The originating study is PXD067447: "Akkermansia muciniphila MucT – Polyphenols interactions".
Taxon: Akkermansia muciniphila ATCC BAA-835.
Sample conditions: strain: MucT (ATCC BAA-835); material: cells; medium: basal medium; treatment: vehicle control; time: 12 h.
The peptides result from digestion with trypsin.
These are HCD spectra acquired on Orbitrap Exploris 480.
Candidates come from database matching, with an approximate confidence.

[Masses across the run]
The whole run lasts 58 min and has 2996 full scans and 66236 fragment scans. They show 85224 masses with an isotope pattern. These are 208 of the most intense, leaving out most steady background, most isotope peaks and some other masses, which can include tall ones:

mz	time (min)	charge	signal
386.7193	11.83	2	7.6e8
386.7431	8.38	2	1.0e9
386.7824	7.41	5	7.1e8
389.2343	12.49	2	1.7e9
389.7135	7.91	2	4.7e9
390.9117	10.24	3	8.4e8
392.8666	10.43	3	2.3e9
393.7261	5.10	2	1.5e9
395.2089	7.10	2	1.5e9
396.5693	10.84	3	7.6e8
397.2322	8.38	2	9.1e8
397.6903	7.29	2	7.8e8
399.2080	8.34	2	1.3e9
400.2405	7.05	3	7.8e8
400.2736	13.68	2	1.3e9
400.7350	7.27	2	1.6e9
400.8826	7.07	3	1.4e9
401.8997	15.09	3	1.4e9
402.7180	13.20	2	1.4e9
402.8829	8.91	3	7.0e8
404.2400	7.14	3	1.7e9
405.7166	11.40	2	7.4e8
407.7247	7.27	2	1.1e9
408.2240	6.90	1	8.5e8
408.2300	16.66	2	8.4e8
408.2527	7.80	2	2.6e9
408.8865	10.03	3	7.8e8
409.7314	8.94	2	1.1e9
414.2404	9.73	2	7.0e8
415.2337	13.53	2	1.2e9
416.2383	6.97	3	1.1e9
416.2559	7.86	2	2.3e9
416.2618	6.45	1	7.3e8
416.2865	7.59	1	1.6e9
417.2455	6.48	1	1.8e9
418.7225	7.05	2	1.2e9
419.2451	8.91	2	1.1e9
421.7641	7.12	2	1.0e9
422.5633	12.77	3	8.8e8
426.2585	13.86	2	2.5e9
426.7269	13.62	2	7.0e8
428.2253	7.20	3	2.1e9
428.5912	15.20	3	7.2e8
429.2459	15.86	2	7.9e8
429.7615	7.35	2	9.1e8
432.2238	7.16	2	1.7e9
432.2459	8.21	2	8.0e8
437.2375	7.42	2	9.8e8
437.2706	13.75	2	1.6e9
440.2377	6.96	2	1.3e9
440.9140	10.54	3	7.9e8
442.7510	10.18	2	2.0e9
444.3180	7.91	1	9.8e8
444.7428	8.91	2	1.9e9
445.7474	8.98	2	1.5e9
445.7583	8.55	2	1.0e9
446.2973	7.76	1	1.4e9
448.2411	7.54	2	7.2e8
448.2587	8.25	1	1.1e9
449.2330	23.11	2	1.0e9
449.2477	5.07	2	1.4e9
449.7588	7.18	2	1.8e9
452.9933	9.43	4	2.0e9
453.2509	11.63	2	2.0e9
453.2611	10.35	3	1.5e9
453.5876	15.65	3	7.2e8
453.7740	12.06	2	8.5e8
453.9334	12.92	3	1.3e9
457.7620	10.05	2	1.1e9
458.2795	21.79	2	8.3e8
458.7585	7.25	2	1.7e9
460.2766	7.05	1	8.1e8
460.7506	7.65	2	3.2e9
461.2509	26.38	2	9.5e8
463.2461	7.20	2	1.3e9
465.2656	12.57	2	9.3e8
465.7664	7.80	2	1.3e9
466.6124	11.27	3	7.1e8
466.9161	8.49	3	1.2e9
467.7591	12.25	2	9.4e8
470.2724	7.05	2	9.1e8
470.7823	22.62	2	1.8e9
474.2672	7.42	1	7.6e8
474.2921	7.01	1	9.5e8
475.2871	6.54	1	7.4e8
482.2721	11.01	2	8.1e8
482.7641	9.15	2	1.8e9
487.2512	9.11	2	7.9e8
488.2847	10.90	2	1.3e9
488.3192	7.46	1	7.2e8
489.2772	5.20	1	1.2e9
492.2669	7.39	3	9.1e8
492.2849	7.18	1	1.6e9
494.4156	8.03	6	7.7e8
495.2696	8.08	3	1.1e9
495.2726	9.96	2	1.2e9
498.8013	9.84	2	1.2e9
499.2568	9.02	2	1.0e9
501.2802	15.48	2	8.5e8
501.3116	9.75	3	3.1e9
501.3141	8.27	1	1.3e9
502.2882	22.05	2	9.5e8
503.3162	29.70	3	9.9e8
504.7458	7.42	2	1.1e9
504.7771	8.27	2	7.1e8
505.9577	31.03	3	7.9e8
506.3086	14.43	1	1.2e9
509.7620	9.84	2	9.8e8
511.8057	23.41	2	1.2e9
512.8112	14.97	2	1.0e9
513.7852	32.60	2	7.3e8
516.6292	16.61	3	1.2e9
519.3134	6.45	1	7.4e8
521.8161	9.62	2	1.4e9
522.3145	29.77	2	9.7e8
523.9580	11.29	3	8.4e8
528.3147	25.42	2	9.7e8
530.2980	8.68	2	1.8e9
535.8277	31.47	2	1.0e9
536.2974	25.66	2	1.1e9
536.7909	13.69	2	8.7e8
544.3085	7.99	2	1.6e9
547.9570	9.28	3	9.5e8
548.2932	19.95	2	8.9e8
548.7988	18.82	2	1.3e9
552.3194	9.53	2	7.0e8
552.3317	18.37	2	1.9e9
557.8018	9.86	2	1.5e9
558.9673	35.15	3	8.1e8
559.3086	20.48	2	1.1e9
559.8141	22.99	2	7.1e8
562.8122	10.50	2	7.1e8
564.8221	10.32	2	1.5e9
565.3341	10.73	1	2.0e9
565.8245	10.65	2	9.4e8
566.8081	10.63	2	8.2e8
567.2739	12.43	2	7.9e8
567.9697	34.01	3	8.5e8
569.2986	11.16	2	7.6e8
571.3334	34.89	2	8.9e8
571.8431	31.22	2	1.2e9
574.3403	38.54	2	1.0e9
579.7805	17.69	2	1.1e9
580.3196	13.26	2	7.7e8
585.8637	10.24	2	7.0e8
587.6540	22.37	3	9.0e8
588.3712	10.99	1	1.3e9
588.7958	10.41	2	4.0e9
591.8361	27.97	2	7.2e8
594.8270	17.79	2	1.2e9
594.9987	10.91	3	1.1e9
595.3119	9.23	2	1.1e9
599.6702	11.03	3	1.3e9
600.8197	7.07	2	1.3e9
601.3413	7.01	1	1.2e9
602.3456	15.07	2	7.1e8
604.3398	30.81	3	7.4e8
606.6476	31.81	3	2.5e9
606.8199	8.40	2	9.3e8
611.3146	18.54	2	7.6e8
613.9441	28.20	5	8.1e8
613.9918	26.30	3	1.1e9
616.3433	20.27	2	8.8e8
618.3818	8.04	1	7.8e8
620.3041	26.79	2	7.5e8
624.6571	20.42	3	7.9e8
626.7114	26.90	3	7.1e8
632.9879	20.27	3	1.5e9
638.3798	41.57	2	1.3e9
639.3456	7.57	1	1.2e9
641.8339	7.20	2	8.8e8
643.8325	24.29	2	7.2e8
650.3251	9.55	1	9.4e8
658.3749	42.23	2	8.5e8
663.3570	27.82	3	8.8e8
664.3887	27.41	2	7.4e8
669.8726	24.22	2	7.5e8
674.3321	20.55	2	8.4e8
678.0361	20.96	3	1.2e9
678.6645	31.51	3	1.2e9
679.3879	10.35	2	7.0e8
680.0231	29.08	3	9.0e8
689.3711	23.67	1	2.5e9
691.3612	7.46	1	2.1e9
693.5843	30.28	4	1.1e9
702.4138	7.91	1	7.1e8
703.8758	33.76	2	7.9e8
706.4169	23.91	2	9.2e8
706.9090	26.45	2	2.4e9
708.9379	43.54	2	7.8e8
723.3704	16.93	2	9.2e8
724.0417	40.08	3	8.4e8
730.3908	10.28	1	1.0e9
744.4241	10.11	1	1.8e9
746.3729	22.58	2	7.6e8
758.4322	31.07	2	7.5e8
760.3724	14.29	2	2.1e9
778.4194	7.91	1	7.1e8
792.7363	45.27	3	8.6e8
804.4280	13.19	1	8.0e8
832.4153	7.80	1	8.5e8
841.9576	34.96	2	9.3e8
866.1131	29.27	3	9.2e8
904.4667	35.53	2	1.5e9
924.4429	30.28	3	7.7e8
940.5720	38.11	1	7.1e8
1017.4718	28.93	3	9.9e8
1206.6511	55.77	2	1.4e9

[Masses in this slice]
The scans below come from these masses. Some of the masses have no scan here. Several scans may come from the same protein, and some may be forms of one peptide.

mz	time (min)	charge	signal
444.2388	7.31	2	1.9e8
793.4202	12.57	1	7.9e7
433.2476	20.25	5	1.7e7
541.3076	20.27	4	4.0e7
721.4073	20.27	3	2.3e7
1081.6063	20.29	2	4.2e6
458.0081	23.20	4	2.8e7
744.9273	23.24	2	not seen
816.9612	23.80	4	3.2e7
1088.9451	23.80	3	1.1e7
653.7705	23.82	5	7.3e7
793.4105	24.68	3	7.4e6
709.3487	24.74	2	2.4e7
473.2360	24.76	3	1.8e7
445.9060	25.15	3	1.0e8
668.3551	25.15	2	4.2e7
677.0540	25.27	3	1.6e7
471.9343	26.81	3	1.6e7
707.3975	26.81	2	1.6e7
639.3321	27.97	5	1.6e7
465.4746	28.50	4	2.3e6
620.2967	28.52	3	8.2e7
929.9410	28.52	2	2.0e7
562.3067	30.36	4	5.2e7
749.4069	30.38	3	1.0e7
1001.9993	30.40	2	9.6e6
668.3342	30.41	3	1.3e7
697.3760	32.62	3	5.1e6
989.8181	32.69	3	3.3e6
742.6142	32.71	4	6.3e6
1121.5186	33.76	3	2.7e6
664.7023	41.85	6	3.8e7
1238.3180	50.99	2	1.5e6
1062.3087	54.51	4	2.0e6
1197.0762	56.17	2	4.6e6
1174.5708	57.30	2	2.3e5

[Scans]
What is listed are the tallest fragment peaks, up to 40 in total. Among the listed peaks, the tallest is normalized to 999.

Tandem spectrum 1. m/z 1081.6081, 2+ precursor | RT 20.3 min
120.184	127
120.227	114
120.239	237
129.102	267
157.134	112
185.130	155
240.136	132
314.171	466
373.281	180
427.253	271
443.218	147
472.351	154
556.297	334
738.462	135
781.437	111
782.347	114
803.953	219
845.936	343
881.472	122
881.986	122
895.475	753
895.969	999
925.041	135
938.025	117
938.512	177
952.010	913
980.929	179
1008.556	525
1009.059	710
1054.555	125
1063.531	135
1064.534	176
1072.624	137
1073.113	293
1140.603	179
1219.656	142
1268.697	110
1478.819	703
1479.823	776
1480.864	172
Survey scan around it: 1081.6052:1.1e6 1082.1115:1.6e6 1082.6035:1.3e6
Fragment ions:
* 895.97 = b16++ isotope
* 952.01 = b17++
* 1479.82 = y13 isotope
* 895.48 = b16++
* 1009.06 = b18++ isotope
* 1478.82 = y13
* 1008.56 = b18++
* 314.17 = b3
* 845.94 = b15++
* 556.30 = b5
* 1073.11 = p-NH3++
* 427.25 = b4
* 129.10 = y1-H2O
* 803.95 = y14++
* 373.28 = y3
* 1140.60 = y10
* 185.13 = b2
* 472.35 = y4
* 738.46 = y6
* 925.04 = y16++
* 157.13 = a2
* 781.44 = b7
* 1268.70 = y11
Best candidate: AIELEKPIKSEGEHEVIIK (0.99)
From: Large ribosomal subunit protein bL9 (rplI, B2URE5)

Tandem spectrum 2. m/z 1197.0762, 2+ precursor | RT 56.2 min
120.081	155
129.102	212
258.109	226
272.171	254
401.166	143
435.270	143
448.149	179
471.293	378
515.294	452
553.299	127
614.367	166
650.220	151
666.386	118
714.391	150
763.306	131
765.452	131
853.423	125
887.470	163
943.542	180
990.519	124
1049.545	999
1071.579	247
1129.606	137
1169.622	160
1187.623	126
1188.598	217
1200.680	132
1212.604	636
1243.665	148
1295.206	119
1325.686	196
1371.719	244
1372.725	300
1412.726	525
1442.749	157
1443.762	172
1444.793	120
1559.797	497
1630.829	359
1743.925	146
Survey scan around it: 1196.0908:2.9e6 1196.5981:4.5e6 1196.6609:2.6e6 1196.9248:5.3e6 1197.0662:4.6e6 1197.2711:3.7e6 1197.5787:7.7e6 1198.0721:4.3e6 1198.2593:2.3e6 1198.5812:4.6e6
Fragment ions:
* 1049.55 = y9
* 1212.60 = y10
* 1412.73 = y12
* 1559.80 = y13
* 1630.83 = y14
* 1325.69 = y11
* 448.15 = b4
* 120.08 = imm(F)
* 650.22 = b6
* 1743.93 = y15
* 435.27 = y3
* 763.31 = b7
* 853.42 = y7
Best candidate: C(+71.04)SGEMALAFSLYPVTMADLFR (0.70)
From: DUF1015 domain-containing protein (Amuc_0704, B2UQ06), if the peptide is right

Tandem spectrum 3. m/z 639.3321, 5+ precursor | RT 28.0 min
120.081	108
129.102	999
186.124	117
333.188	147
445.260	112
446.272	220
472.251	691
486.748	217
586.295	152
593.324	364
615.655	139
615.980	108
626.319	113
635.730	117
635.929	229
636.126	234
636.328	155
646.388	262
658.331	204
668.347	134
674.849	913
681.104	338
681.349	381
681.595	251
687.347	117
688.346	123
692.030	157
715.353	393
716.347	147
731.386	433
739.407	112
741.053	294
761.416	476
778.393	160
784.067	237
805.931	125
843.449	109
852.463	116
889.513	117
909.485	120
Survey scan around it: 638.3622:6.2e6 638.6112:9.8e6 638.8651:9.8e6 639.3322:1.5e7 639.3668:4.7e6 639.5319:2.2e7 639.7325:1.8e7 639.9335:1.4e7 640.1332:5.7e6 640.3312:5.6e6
Fragment ions: no assignments
Best candidate: no peptide assigned

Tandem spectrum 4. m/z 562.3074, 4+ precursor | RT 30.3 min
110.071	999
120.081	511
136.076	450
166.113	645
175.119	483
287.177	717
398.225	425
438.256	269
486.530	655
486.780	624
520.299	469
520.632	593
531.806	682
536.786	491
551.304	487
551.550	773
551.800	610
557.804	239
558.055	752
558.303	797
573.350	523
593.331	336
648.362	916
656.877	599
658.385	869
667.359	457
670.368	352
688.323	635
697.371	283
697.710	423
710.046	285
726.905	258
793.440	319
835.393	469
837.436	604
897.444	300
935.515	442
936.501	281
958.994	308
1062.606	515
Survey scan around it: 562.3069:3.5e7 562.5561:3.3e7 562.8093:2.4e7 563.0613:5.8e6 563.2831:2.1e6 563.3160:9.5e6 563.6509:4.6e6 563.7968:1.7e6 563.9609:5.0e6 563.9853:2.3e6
Fragment ions:
* 648.36 = y17+++
* 558.30 = p-NH3++++ isotope
* 558.06 = p-NH3++++
* 287.18 = y4++
* 486.53 = y17++++
* 166.11 = y2++
* 688.32 = b6
* 486.78 = y17++++ isotope
* 837.44 = b16++
* 656.88 = y12++
* 520.63 = y14+++ isotope
* 573.35 = y4
* 120.08 = imm(F)
* 175.12 = y1
* 520.30 = y14+++
* 835.39 = b7
* 438.26 = y12+++
* 557.80 = p-H2O++++
Best candidate: TSDRIDFVGGIRGLGELERR (0.90)
From: DUF1015 domain-containing protein (Amuc_0704, B2UQ06)

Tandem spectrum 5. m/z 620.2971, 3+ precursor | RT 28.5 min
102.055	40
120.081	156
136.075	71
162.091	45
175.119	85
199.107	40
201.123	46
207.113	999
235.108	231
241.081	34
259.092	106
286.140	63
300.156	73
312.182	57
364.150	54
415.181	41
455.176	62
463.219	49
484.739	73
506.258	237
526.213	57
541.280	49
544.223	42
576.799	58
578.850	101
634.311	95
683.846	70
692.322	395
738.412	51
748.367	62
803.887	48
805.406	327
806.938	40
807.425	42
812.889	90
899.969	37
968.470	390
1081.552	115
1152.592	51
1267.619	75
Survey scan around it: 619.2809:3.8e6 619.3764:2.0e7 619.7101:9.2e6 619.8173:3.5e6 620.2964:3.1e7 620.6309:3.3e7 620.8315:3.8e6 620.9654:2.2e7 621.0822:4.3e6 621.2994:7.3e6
Fragment ions:
* 207.11 = a2
* 692.32 = y6
* 968.47 = y8
* 805.41 = y7
* 506.26 = y4
* 235.11 = b2
* 120.08 = imm(F)
* 1081.55 = y9
* 259.09 = internal EE
* 634.31 = y11++
* 812.89 = y14++
* 175.12 = y1
* 1267.62 = y11
* 300.16 = internal DAL
* 484.74 = y8++
* 136.08 = imm(Y)
* 683.85 = y12++
* 286.14 = internal VDA
* 748.37 = y13++
* 576.80 = y10++
* 364.15 = b3
* 1152.59 = y10
* 463.22 = internal DALY
* 541.28 = y9++
* 803.89 = y14-H2O++
* 415.18 = internal EVDA
* 102.06 = imm(E)
* 241.08 = internal EE-H2O
Best candidate: SFEEVDALYIADGHHR (0.99)
From: DUF1015 domain-containing protein (Amuc_0704, B2UQ06)

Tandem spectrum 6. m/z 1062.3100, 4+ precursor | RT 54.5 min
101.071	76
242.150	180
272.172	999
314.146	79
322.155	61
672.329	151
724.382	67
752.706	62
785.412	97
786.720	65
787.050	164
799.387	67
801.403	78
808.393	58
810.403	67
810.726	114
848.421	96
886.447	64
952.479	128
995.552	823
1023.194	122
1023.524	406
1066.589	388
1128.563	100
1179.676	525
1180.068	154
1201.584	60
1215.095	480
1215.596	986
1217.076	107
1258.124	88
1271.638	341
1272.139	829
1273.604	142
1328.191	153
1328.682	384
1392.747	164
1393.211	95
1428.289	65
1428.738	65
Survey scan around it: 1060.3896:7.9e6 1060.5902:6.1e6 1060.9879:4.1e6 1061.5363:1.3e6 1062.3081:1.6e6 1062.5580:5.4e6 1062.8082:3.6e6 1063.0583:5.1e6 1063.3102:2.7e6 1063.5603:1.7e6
Fragment ions:
* 272.17 = y2
* 1215.60 = b23++ isotope
* 1272.14 = b24++ isotope
* 995.55 = y9
* 1179.68 = y11
* 1215.10 = b23++
* 1023.52 = b29+++ isotope
* 1066.59 = y10
* 1328.68 = b25++ isotope
* 1271.64 = b24++
* 242.15 = internal LQ
* 787.05 = b22+++ isotope
* 1328.19 = b25++
* 672.33 = y6
* 1023.19 = b29+++
* 785.41 = y7
* 314.15 = internal QAN
* 101.07 = imm(Q)
* 810.40 = b23+++
* 786.72 = b22+++
* 322.16 = a2
* 808.39 = b7
Best candidate: WYSATAKPGTFPVGHPIESLDCAILQANVLAPILGIDDPR (0.90)
From: DUF1015 domain-containing protein (Amuc_0704, B2UQ06)

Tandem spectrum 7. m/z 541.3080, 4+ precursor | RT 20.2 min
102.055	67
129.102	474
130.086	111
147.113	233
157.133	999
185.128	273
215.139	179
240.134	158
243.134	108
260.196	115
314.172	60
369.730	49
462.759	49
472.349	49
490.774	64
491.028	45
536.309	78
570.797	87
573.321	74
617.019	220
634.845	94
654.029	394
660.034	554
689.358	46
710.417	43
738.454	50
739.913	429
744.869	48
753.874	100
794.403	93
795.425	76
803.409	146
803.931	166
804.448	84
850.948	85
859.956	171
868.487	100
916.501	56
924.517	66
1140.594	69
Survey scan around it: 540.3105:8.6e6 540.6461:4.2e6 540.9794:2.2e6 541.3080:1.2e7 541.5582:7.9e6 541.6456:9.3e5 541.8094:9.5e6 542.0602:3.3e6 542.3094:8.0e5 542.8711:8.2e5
Same neutral mass as scan 1, at another charge and at about the same time. Shared peaks include that scan's b2, b3, y4, y6 and y10.
Fragment ions:
* 157.13 = a2
* 660.03 = y17+++
* 129.10 = y1-H2O
* 739.91 = y13++
* 185.13 = b2
* 147.11 = y1
* 617.02 = y16+++
* 215.14 = internal IE-CO
* 260.20 = y2
* 130.09 = y1-NH3
* 243.13 = internal IE
* 868.49 = y15++
* 634.85 = y11++
* 570.80 = y10++
* 536.31 = y14+++
* 1140.59 = y10
* 102.06 = imm(E)
* 924.52 = y8
* 314.17 = b3
* 916.50 = y16-NH3++
* 738.45 = y6
* 472.35 = y4
* 369.73 = y6++
* 462.76 = y8++
Best candidate: AIELEKPIKSEGEHEVIIK (0.99)
From: Large ribosomal subunit protein bL9 (rplI, B2URE5)

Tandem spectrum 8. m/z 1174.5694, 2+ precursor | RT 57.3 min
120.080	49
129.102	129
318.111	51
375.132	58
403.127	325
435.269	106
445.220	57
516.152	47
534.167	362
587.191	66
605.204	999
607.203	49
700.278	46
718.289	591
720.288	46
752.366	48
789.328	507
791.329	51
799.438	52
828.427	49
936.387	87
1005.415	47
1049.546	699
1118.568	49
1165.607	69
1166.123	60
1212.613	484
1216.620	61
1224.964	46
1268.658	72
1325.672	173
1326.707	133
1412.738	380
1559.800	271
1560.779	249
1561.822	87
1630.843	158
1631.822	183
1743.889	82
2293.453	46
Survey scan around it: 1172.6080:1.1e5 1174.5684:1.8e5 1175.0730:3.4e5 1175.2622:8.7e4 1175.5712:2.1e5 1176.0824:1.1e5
Fragment ions:
* 605.20 = b6
* 1049.55 = y9
* 718.29 = b7
* 789.33 = b8
* 1212.61 = y10
* 1412.74 = y12
* 534.17 = b5
* 403.13 = b4
* 1559.80 = y13
* 1325.67 = y11
* 1630.84 = y14
* 435.27 = y3
* 936.39 = b9
* 1743.89 = y15
* 587.19 = b6-H2O
* 375.13 = a4
* 318.11 = internal GEM
* 120.08 = imm(F)
* 752.37 = y6
* 516.15 = b5-H2O
* 1005.42 = b10-H2O
* 700.28 = b7-H2O
Best candidate: (+26.02)-CSGEMALAFSLYPVTMADLFR (0.80)
From: DUF1015 domain-containing protein (Amuc_0704, B2UQ06), if the peptide is right

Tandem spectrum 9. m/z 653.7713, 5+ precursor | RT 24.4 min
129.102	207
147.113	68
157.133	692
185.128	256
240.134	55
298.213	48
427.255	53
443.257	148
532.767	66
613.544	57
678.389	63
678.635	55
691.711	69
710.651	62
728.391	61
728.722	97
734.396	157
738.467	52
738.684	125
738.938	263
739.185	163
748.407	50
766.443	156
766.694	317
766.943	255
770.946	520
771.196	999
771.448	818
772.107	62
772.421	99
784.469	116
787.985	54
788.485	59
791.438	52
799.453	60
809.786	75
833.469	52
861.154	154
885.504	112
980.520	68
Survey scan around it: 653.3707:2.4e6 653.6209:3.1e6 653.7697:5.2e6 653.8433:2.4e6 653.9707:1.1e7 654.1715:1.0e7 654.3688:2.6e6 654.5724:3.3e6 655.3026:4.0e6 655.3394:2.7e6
Fragment ions:
* 157.13 = a2
* 185.13 = b2
* 129.10 = y1-H2O
* 861.15 = y23+++
* 443.26 = y8++
* 885.50 = y8
* 147.11 = y1
* 788.49 = y14++ isotope
* 787.99 = y14++
* 427.26 = b4
* 748.41 = y20+++
Best candidate: AIELEKPIKSEGEHEVIIKVHPQVEATLK (0.90)
From: Large ribosomal subunit protein bL9 (rplI, B2URE5)

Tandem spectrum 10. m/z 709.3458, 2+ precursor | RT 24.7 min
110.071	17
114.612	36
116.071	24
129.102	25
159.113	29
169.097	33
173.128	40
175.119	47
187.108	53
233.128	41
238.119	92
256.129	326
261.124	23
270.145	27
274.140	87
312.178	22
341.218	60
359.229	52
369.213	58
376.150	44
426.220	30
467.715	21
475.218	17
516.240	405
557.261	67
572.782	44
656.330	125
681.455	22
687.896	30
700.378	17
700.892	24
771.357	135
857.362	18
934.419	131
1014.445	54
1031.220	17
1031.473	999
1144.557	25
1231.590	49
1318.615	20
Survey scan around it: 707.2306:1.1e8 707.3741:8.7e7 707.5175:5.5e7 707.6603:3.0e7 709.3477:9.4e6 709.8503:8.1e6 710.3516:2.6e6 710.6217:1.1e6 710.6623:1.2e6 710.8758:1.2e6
Fragment ions:
* 1031.47 = y8
* 516.24 = y8++
* 256.13 = b3-H2O
* 771.36 = y6
* 934.42 = y7
* 656.33 = y5
* 274.14 = b3
* 557.26 = y4
* 369.21 = b4-H2O
* 1014.45 = y8-NH3
* 187.11 = b2
* 1231.59 = y10
* 175.12 = y1
* 376.15 = internal PYD
* 572.78 = y9++
* 233.13 = internal PY-CO
* 169.10 = b2-H2O
* 426.22 = y3
* 159.11 = a2
* 1144.56 = y9
* 261.12 = internal PY
* 312.18 = y2
* 467.72 = y7++
* 1318.62 = y11
* 110.07 = imm(H)
* 475.22 = internal PYDV
Best candidate: VSSLPYDVMNHR (0.99)
From: DUF1015 domain-containing protein (Amuc_0704, B2UQ06)

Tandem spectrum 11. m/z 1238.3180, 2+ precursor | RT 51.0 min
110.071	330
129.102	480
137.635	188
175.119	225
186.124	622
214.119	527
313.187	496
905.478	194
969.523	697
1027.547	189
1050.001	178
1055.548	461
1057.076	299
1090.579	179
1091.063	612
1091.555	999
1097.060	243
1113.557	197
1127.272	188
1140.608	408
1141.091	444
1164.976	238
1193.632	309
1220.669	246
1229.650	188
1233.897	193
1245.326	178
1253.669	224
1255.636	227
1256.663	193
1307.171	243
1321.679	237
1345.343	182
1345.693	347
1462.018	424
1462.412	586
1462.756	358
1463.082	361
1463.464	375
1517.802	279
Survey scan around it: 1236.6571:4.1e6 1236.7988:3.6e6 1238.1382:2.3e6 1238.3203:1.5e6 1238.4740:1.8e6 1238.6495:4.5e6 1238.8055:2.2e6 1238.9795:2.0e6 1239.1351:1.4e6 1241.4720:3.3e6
Fragment ions: no assignments
Best candidate: no confident match

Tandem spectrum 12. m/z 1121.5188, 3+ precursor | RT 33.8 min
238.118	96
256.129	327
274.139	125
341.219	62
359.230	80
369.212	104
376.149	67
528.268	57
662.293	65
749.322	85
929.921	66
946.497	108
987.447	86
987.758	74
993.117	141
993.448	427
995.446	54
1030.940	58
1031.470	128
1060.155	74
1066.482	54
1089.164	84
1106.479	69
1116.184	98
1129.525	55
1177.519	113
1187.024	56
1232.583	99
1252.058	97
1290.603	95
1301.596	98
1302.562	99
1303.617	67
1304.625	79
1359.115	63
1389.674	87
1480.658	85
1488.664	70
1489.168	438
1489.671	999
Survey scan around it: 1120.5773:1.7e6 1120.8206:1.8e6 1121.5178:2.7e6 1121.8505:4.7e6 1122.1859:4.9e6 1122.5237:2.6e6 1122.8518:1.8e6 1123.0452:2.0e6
Fragment ions:
* 256.13 = b3-H2O
* 274.14 = b3
* 1177.52 = y21-NH3++
* 946.50 = y8
* 369.21 = b4-H2O
* 1232.58 = y11
* 1304.63 = y12 isotope
* 1488.66 = y26++
* 1303.62 = y12
* 376.15 = internal PYD
* 528.27 = y4
Best candidate: VSSLPYDVMNHREAEEMAAGNDASFLHICR (0.60)
From: DUF1015 domain-containing protein (Amuc_0704, B2UQ06), if the peptide is right

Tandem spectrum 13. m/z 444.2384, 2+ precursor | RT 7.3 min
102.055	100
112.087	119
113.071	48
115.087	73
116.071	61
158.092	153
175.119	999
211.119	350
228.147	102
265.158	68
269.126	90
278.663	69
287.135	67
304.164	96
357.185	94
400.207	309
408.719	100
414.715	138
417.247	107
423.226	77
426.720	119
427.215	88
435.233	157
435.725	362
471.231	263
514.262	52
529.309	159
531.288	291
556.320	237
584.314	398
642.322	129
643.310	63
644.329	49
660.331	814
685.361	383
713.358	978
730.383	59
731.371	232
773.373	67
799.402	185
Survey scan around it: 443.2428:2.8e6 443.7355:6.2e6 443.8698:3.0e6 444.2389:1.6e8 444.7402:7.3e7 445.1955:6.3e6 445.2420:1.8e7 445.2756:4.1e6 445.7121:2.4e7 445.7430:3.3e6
Fragment ions:
* 175.12 = y1
* 713.36 = b6
* 660.33 = y5
* 584.31 = b5
* 685.36 = a6
* 435.73 = p-NH3++
* 211.12 = b2-NH3
* 400.21 = y6-NH3++
* 531.29 = y4
* 471.23 = b4
* 556.32 = a5
* 799.40 = y6-NH3
* 435.23 = p-H2O++
* 158.09 = y1-NH3
* 642.32 = y5-H2O
* 112.09 = imm(R-NH3)
* 417.25 = y3
* 228.15 = b2
* 408.72 = y6++
* 102.06 = imm(E)
* 304.16 = y2
* 357.19 = b3
* 287.14 = y2-NH3
* 643.31 = y5-NH3
* 514.26 = y4-NH3
Best candidate: ARENLER (0.99)
From: DUF1015 domain-containing protein (Amuc_0704, B2UQ06)

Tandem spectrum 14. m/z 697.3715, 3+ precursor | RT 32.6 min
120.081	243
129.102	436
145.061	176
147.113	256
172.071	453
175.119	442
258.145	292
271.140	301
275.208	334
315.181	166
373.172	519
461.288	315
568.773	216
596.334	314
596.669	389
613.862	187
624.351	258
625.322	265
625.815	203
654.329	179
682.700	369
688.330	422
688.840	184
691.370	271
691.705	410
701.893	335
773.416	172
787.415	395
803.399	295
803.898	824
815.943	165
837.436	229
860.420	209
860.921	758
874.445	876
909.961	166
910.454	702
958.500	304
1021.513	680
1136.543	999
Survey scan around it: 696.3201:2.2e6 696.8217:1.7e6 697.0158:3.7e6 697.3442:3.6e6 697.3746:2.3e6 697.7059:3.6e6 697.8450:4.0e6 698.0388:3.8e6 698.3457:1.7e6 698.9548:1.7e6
Relative to scan 4, this peptide measures about 156.11 Da lighter. The peaks in common include that scan's b6, b16++ and y1. Shifted by that mass, divided by the ion's charge: that scan's y17+++ to 596.33 (y16+++ here).
Fragment ions:
* 175.12 = y1
* 688.33 = b6
* 691.71 = p-NH3+++
* 596.67 = y16+++ isotope
* 701.89 = y13++
* 596.33 = y16+++
* 958.50 = b18++
* 691.37 = p-H2O+++
* 120.08 = imm(F)
* 837.44 = b16++
* 773.42 = y7
* 815.94 = y15++
Best candidate: TSDRIDFVGGIRGLGELER (0.90)
From: DUF1015 domain-containing protein (Amuc_0704, B2UQ06)
Likely interfering peptide: SGLDFSYYWKK [z=2] - b2 145.06, y1 147.11, b3 258.15, y2 275.21, b4 373.17, y3 461.29, y4 624.35, y5 787.42, y6 874.45, y7 1021.51, y8 1136.54

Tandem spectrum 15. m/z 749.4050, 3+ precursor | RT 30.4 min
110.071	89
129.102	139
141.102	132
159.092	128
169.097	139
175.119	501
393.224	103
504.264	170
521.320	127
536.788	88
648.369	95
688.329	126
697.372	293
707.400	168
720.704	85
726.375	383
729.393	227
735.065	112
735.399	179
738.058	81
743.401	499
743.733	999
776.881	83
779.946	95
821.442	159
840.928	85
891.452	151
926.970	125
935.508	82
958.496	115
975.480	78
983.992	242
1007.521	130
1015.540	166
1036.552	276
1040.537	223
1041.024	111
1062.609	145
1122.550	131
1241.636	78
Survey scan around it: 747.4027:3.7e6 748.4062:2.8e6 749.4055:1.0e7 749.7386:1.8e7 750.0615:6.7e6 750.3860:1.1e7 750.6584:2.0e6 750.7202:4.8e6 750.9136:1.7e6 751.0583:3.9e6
Relative to scan 14, this peptide measures about 156.10 Da heavier. The peaks in common include scan 14's b6, b18++ and y1. Moved by the same mass, divided by the ion's charge: that scan's y13++ to 779.95 (y14++ here).
Fragment ions:
* 743.73 = p-NH3+++
* 175.12 = y1
* 743.40 = p-H2O+++
* 1036.55 = b19++
* 735.40 = b14-H2O++
* 688.33 = b6
* 958.50 = b18++
* 648.37 = y12-NH3++
* 779.95 = y14++
Best candidate: TSDRIDFVGGIRGLGELERR (0.60)
From: DUF1015 domain-containing protein (Amuc_0704, B2UQ06), if the peptide is right

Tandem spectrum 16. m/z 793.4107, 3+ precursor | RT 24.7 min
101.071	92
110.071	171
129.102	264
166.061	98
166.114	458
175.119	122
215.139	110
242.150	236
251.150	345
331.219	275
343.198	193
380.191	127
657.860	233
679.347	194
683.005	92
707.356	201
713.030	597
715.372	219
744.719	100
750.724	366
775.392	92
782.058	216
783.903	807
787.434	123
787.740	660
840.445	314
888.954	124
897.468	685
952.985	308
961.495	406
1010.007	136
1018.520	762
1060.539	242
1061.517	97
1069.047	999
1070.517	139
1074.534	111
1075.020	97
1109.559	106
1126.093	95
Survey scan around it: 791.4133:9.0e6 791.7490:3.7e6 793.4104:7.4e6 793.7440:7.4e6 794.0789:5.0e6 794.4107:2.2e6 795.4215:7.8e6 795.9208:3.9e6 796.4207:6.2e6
Fragment ions:
* 1069.05 = y19++
* 783.90 = y14++
* 1018.52 = y18++
* 897.47 = y16++
* 787.74 = p-NH3+++
* 713.03 = y19+++
* 166.11 = y2++
* 961.50 = y17++
* 750.72 = y20+++
* 251.15 = internal IH
* 840.45 = y15++
* 952.99 = y17-NH3++
* 331.22 = y2
* 242.15 = b3
* 657.86 = y12++
* 715.37 = y13++
* 343.20 = b4
* 110.07 = imm(H)
* 1010.01 = y18-NH3++
* 888.95 = y16-NH3++
* 175.12 = y1
* 215.14 = internal IT
* 101.07 = a2
* 775.39 = y14-NH3++
Best candidate: GAITNQNIHDALTAQGVEVDRR (0.90)
From: Large ribosomal subunit protein bL9 (rplI, B2URE5)

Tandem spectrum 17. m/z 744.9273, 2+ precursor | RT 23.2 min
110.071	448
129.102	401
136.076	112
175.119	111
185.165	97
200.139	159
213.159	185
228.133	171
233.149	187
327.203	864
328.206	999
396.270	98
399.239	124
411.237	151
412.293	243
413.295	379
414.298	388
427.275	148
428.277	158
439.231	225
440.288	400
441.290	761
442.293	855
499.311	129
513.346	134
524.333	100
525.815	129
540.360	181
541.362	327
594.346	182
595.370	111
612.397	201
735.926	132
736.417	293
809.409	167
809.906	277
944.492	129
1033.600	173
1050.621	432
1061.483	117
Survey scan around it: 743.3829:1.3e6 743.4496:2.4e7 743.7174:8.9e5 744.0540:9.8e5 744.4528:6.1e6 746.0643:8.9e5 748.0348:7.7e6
Fragment ions:
* 110.07 = imm(H)
* 1050.62 = y9
* 736.42 = p-NH3++
* 439.23 = b4
* 594.35 = y10++
* 1033.60 = y9-NH3
* 411.24 = a4
* 735.93 = p-H2O++
* 525.82 = y9++
* 175.12 = y1
Best candidate: STLHPFPALRPPR (0.90)
From: DUF1015 domain-containing protein (Amuc_0704, B2UQ06)

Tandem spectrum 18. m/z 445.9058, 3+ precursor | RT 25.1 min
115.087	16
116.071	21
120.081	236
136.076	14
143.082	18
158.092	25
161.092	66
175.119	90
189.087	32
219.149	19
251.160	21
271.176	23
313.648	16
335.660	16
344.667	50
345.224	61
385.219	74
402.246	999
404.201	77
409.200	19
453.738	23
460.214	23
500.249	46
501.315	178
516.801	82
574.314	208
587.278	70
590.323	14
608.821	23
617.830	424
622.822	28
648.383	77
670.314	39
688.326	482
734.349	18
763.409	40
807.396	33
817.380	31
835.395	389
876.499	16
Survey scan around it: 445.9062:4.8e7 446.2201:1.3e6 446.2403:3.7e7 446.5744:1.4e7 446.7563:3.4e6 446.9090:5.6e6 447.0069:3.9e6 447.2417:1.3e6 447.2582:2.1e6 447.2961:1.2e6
Against scan 4, the neutral mass is about 910.50 Da lighter. The peaks in common include that scan's b6, b7 and y1.
Fragment ions:
* 402.25 = y4
* 688.33 = b6
* 617.83 = y11++
* 835.40 = b7
* 120.08 = imm(F)
* 574.31 = y10++
* 501.32 = y5
* 175.12 = y1
* 516.80 = y9++
* 648.38 = y6
* 385.22 = y4-NH3
* 161.09 = a2
* 345.22 = y3
* 344.67 = b6++
* 500.25 = internal DRID
* 763.41 = y7
* 670.31 = b6-H2O
* 807.40 = a7
* 189.09 = b2
* 817.38 = b7-H2O
* 158.09 = y1-NH3
* 460.21 = b4
* 608.82 = y11-H2O++
* 271.18 = y2-NH3
* 251.16 = y5++
* 409.20 = b7-H2O++
* 335.66 = b6-H2O++
* 876.50 = y8
Best candidate: TSDRIDFVGGIR (0.99)
From: DUF1015 domain-containing protein (Amuc_0704, B2UQ06)

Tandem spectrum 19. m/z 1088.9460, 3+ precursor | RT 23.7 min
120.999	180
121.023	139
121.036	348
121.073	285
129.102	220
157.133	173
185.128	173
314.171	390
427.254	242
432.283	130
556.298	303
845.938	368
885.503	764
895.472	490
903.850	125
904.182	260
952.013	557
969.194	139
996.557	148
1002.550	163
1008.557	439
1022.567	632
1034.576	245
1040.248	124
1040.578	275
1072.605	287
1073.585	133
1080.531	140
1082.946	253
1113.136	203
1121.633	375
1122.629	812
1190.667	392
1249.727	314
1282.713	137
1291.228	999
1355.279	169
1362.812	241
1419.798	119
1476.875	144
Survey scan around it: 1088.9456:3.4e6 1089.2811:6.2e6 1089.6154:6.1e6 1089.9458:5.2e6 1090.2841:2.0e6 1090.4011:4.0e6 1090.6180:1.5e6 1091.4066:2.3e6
Same neutral mass as scan 9, in a different charge state. Recurring here: that scan's b2, b4 and y8.
Fragment ions:
* 1291.23 = y23++
* 885.50 = y8
* 1022.57 = y9
* 952.01 = b17++
* 895.47 = b16++
* 1008.56 = b18++
* 1190.67 = b21++
* 314.17 = b3
* 1121.63 = y10
* 845.94 = b15++
* 1249.73 = y11
* 556.30 = b5
* 1072.61 = b19++
* 1082.95 = p-H2O+++
* 427.25 = b4
* 1362.81 = y12
* 129.10 = y1-H2O
* 1113.14 = b20-H2O++
* 185.13 = b2
* 157.13 = a2
* 1355.28 = y24++
* 1282.71 = y23-NH3++
* 432.28 = y4
* 1419.80 = y25++
Best candidate: AIELEKPIKSEGEHEVIIKVHPQVEATLK (0.90)
From: Large ribosomal subunit protein bL9 (rplI, B2URE5)

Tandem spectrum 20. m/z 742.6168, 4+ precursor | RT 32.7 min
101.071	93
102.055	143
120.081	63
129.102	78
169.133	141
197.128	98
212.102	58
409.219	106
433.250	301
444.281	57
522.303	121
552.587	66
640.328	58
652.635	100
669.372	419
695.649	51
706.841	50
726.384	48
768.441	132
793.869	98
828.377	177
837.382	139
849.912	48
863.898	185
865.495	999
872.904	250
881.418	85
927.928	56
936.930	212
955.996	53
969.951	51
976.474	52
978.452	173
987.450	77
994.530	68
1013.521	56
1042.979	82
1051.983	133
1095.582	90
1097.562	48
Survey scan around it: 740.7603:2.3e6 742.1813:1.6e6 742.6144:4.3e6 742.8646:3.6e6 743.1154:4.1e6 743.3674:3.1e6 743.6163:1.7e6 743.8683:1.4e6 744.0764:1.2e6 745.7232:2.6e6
Fragment ions:
* 865.50 = y7
* 669.37 = y5
* 433.25 = y7++
* 872.90 = b15++
* 936.93 = b16++
* 863.90 = b15-H2O++
* 828.38 = b14-H2O++
* 978.45 = b17-H2O++
* 102.06 = a1
* 169.13 = internal PV-CO
* 837.38 = b14++
* 1051.98 = b18++
* 768.44 = y6
* 522.30 = y4
* 409.22 = y3
* 197.13 = internal PV
* 793.87 = b13++
* 101.07 = imm(Q)
* 1095.58 = y9
* 1042.98 = b18-H2O++
* 987.45 = b17++
* 994.53 = y8
* 120.08 = imm(F)
* 640.33 = b10-H2O++
* 927.93 = b16-H2O++
* 1013.52 = b8
* 706.84 = b11++
Best candidate: EKELDRIEHFDACSAQTEPVFLAYR (0.98)
From: DUF1015 domain-containing protein (Amuc_0704, B2UQ06)

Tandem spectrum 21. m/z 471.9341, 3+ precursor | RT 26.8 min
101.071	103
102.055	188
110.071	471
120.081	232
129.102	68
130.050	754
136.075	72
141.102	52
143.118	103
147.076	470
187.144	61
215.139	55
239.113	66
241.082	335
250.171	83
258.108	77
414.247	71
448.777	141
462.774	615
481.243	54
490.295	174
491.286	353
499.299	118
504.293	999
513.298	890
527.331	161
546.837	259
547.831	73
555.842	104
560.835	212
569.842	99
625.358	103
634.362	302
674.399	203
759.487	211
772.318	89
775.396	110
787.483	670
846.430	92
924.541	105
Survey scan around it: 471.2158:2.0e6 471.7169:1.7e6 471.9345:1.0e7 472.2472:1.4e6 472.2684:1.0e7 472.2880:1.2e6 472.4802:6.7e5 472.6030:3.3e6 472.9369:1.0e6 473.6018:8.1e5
Fragment ions:
* 504.29 = b9-H2O++
* 513.30 = b9++
* 130.05 = y1-NH3
* 787.48 = b7
* 462.77 = b8++
* 110.07 = imm(H)
* 147.08 = y1
* 634.36 = b11++
* 120.08 = imm(F)
* 560.84 = b10-H2O++
* 759.49 = a7
* 674.40 = b6
* 102.06 = imm(E)
* 527.33 = b5
* 924.54 = b8
* 101.07 = imm(Q)
* 625.36 = b11-H2O++
* 569.84 = b10++
* 258.11 = y2-H2O
* 414.25 = b4
* 239.11 = internal HT
* 187.14 = internal TI-CO
* 215.14 = internal TI
* 481.24 = internal HTIE
Best candidate: LRSGLFIHTIEQ (0.99)
From: DUF1015 domain-containing protein (Amuc_0704, B2UQ06)

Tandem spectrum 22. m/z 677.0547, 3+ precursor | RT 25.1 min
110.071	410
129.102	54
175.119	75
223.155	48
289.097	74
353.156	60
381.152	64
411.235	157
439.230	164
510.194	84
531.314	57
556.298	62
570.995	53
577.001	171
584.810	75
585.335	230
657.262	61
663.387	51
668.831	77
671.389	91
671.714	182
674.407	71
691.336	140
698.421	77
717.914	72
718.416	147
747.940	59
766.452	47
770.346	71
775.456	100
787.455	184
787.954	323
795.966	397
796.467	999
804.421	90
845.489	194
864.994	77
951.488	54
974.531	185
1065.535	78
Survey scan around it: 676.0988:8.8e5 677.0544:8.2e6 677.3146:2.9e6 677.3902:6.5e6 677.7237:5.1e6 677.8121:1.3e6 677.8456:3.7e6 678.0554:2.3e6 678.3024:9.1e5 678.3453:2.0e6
Against scan 17, the neutral mass is about 540.30 Da heavier. The peaks in common include scan 17's b4 and y1. Moved by the same mass, divided by the ion's charge: scan 17's y9++ to 795.97 (y14++ here).
Fragment ions:
* 110.07 = imm(H)
* 795.97 = y14++
* 787.95 = y14-NH3++ isotope
* 787.46 = y14-NH3++
* 439.23 = b4
* 411.24 = a4
* 671.39 = p-NH3+++
* 175.12 = y1
Best candidate: STLHPFPALRPPRELAAR (0.60)
From: DUF1015 domain-containing protein (Amuc_0704, B2UQ06), if the peptide is right

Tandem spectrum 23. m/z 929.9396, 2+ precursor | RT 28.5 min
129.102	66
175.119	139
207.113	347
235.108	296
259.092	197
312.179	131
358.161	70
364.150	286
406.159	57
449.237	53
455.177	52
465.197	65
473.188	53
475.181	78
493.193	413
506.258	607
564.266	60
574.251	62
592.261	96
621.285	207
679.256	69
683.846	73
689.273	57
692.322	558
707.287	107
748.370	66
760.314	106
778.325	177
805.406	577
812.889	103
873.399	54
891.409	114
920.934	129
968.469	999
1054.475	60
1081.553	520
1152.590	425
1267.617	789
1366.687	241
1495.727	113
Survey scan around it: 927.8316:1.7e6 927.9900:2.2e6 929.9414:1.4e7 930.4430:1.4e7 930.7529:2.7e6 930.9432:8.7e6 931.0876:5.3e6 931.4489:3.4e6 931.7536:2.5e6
The same neutral mass as scan 5, at another charge and at about the same time. Recurring here: that scan's y7, y8, y9, y10, y11, y12++, y13++ and y14++.
Fragment ions:
* 968.47 = y8
* 1267.62 = y11
* 506.26 = y4
* 805.41 = y7
* 692.32 = y6
* 1081.55 = y9
* 1152.59 = y10
* 493.19 = b4
* 207.11 = a2
* 235.11 = b2
* 364.15 = b3
* 1366.69 = y12
* 621.29 = y5
* 259.09 = internal EE
* 778.33 = b7
* 175.12 = y1
* 312.18 = y2
* 920.93 = p-H2O++
* 891.41 = b8
* 1495.73 = y13
* 707.29 = b6
* 760.31 = b7-H2O
* 812.89 = y14++
* 592.26 = b5
* 475.18 = b4-H2O
* 683.85 = y12++
* 358.16 = internal EEV
* 748.37 = y13++
* 465.20 = a4
* 574.25 = b5-H2O
* 564.27 = a5
* 1054.48 = b9
* 406.16 = internal FEE
* 689.27 = b6-H2O
* 873.40 = b8-H2O
* 473.19 = internal EEVD
* 449.24 = y3
Best candidate: SFEEVDALYIADGHHR (0.99)
From: DUF1015 domain-containing protein (Amuc_0704, B2UQ06)

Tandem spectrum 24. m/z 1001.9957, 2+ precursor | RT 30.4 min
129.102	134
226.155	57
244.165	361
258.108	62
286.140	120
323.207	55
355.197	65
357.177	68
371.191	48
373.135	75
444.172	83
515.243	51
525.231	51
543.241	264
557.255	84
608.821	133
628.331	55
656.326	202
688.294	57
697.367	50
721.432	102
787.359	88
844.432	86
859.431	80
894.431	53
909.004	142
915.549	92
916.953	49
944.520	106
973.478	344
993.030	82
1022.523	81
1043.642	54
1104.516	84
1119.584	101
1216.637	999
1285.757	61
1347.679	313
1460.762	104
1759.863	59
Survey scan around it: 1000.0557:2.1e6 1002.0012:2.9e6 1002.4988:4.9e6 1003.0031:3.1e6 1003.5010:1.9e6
Fragment ions:
* 1216.64 = y10
* 244.17 = y2
* 1347.68 = y11
* 543.24 = b6
* 656.33 = b7
* 129.10 = y1-H2O
* 608.82 = y10++
* 286.14 = b3
* 1460.76 = y12
* 1119.58 = y9
* 787.36 = b8
* 1022.52 = y8
* 859.43 = y15++
* 373.14 = internal DAGE
* 357.18 = b4
* 355.20 = y3-H2O
* 258.11 = internal ADA
* 226.16 = y2-H2O
* 323.21 = internal PPK
* 628.33 = a7
* 894.43 = y7
* 525.23 = b6-H2O
* 515.24 = a6
* 697.37 = internal PPKSTW
* 916.95 = y16++
* 371.19 = internal AGEI
Best candidate: VADAGEIMPPKSTWFEPK (0.90)
From: DUF1015 domain-containing protein (Amuc_0704, B2UQ06)

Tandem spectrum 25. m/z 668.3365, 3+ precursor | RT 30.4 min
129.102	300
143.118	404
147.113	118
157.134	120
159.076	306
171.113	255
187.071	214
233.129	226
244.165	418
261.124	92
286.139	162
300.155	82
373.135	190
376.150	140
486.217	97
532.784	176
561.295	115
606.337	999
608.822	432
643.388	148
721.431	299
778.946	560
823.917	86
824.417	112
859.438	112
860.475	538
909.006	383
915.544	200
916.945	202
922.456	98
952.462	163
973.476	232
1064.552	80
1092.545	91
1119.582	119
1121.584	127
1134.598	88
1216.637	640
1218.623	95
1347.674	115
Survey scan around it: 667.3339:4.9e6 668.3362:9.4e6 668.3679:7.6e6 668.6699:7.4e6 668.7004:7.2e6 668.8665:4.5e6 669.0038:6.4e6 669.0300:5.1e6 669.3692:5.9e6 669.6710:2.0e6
Same neutral mass as scan 24, at another charge and at about the same time. Shared peaks include scan 24's b3, y2, y9, y10, y10++, y11, y15++ and y16++.
Fragment ions:
* 1216.64 = y10
* 608.82 = y10++
* 244.17 = y2
* 143.12 = a2
* 129.10 = y1-H2O
* 171.11 = b2
* 916.95 = y16++
* 373.14 = internal DAGE
* 952.46 = y17++
* 286.14 = b3
* 1119.58 = y9
* 147.11 = y1
* 1347.67 = y11
* 824.42 = y14++ isotope
* 859.44 = y15++
* 1092.55 = b11-NH3
* 823.92 = y14++
* 300.16 = internal GEI
Best candidate: VADAGEIMPPKSTWFEPK (0.99)
From: DUF1015 domain-containing protein (Amuc_0704, B2UQ06)

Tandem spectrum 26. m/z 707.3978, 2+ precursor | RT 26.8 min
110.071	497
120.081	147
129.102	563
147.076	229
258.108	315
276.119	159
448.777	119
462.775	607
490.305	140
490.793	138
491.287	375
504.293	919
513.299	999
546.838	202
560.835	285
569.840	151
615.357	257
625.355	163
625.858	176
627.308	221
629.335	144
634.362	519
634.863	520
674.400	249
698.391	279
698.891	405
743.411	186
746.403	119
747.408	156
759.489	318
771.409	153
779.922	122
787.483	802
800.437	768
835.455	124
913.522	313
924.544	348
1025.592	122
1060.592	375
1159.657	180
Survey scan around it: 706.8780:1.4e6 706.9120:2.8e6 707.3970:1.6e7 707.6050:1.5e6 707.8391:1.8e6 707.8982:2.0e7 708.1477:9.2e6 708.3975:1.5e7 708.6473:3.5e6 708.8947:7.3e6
The same neutral mass as scan 21, at another charge and at about the same time. The peaks in common include that scan's b6, b7, b8, b8++, b9++, b10++, b11++ and y1.
Fragment ions:
* 513.30 = b9++
* 504.29 = b9-H2O++
* 787.48 = b7
* 462.78 = b8++
* 634.86 = b11++ isotope
* 634.36 = b11++
* 110.07 = imm(H)
* 698.89 = p-H2O++ isotope
* 924.54 = b8
* 759.49 = a7
* 258.11 = y2-H2O
* 560.84 = b10-H2O++
* 698.39 = p-H2O++
* 674.40 = b6
* 147.08 = y1
* 627.31 = y5
* 625.86 = b11-H2O++ isotope
* 625.36 = b11-H2O++
* 276.12 = y2
* 569.84 = b10++
* 120.08 = imm(F)
* 1025.59 = b9
Best candidate: LRSGLFIHTIEQ (0.99)
From: DUF1015 domain-containing protein (Amuc_0704, B2UQ06)

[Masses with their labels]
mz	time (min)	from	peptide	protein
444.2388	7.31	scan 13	ARENLER	DUF1015 domain-containing protein (B2UQ06)
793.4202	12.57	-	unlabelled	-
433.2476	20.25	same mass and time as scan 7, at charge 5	AIELEKPIKSEGEHEVIIK	rplI
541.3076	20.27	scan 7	AIELEKPIKSEGEHEVIIK	rplI
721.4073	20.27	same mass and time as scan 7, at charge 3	AIELEKPIKSEGEHEVIIK	rplI
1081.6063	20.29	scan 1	AIELEKPIKSEGEHEVIIK	rplI
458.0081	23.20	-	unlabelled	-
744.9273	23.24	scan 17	STLHPFPALRPPR	DUF1015 domain-containing protein (B2UQ06)
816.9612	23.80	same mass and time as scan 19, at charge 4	AIELEKPIKSEGEHEVIIKVHPQVEATLK	rplI
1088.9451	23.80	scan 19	AIELEKPIKSEGEHEVIIKVHPQVEATLK	rplI
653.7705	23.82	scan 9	AIELEKPIKSEGEHEVIIKVHPQVEATLK	rplI
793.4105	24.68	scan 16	GAITNQNIHDALTAQGVEVDRR	rplI
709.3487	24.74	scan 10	VSSLPYDVMNHR	DUF1015 domain-containing protein (B2UQ06)
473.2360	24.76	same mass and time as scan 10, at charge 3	VSSLPYDVMNHR	DUF1015 domain-containing protein (B2UQ06)
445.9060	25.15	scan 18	TSDRIDFVGGIR	DUF1015 domain-containing protein (B2UQ06)
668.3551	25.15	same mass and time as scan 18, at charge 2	TSDRIDFVGGIR	DUF1015 domain-containing protein (B2UQ06)
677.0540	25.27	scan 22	STLHPFPALRPPRELAAR (uncertain)	DUF1015 domain-containing protein (B2UQ06), if the peptide is right
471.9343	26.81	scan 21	LRSGLFIHTIEQ	DUF1015 domain-containing protein (B2UQ06)
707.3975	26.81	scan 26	LRSGLFIHTIEQ	DUF1015 domain-containing protein (B2UQ06)
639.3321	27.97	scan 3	unlabelled	-
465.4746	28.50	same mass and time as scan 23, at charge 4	SFEEVDALYIADGHHR	DUF1015 domain-containing protein (B2UQ06)
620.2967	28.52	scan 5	SFEEVDALYIADGHHR	DUF1015 domain-containing protein (B2UQ06)
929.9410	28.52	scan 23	SFEEVDALYIADGHHR	DUF1015 domain-containing protein (B2UQ06)
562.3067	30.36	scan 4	TSDRIDFVGGIRGLGELERR	DUF1015 domain-containing protein (B2UQ06)
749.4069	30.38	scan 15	TSDRIDFVGGIRGLGELERR (uncertain)	DUF1015 domain-containing protein (B2UQ06), if the peptide is right
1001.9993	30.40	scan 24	VADAGEIMPPKSTWFEPK	DUF1015 domain-containing protein (B2UQ06)
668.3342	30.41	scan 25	VADAGEIMPPKSTWFEPK	DUF1015 domain-containing protein (B2UQ06)
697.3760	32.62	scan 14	TSDRIDFVGGIRGLGELER	DUF1015 domain-containing protein (B2UQ06)
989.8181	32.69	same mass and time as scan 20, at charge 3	EKELDRIEHFDACSAQTEPVFLAYR	DUF1015 domain-containing protein (B2UQ06)
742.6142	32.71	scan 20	EKELDRIEHFDACSAQTEPVFLAYR	DUF1015 domain-containing protein (B2UQ06)
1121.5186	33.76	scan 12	VSSLPYDVMNHREAEEMAAGNDASFLHICR (uncertain)	DUF1015 domain-containing protein (B2UQ06), if the peptide is right
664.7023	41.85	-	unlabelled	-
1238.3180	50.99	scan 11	unlabelled	-
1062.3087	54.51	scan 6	WYSATAKPGTFPVGHPIESLDCAILQANVLAPILGIDDPR	DUF1015 domain-containing protein (B2UQ06)
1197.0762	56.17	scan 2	C(+71.04)SGEMALAFSLYPVTMADLFR (uncertain)	DUF1015 domain-containing protein (B2UQ06), if the peptide is right
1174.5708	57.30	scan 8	(+26.02)-CSGEMALAFSLYPVTMADLFR (uncertain)	DUF1015 domain-containing protein (B2UQ06), if the peptide is right

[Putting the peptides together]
- Scans 1, 7, 9, 16 and 19: 3 peptides of Large ribosomal subunit protein bL9 (rplI, B2URE5). These scans cover residues 94-144 of its 151 residues.
- Scans 4, 5, 6, 10, 13, 14, 17, 18, 20, 21, 23, 24, 25 and 26: 11 peptides of DUF1015 domain-containing protein (Amuc_0704, B2UQ06). These scans cover residues 2-14, 20-31, 68-74, 127-151, 198-213, 307-366 and 388-417 of its 417 residues. Scans 2, 8, 12, 15 and 22 may belong here too.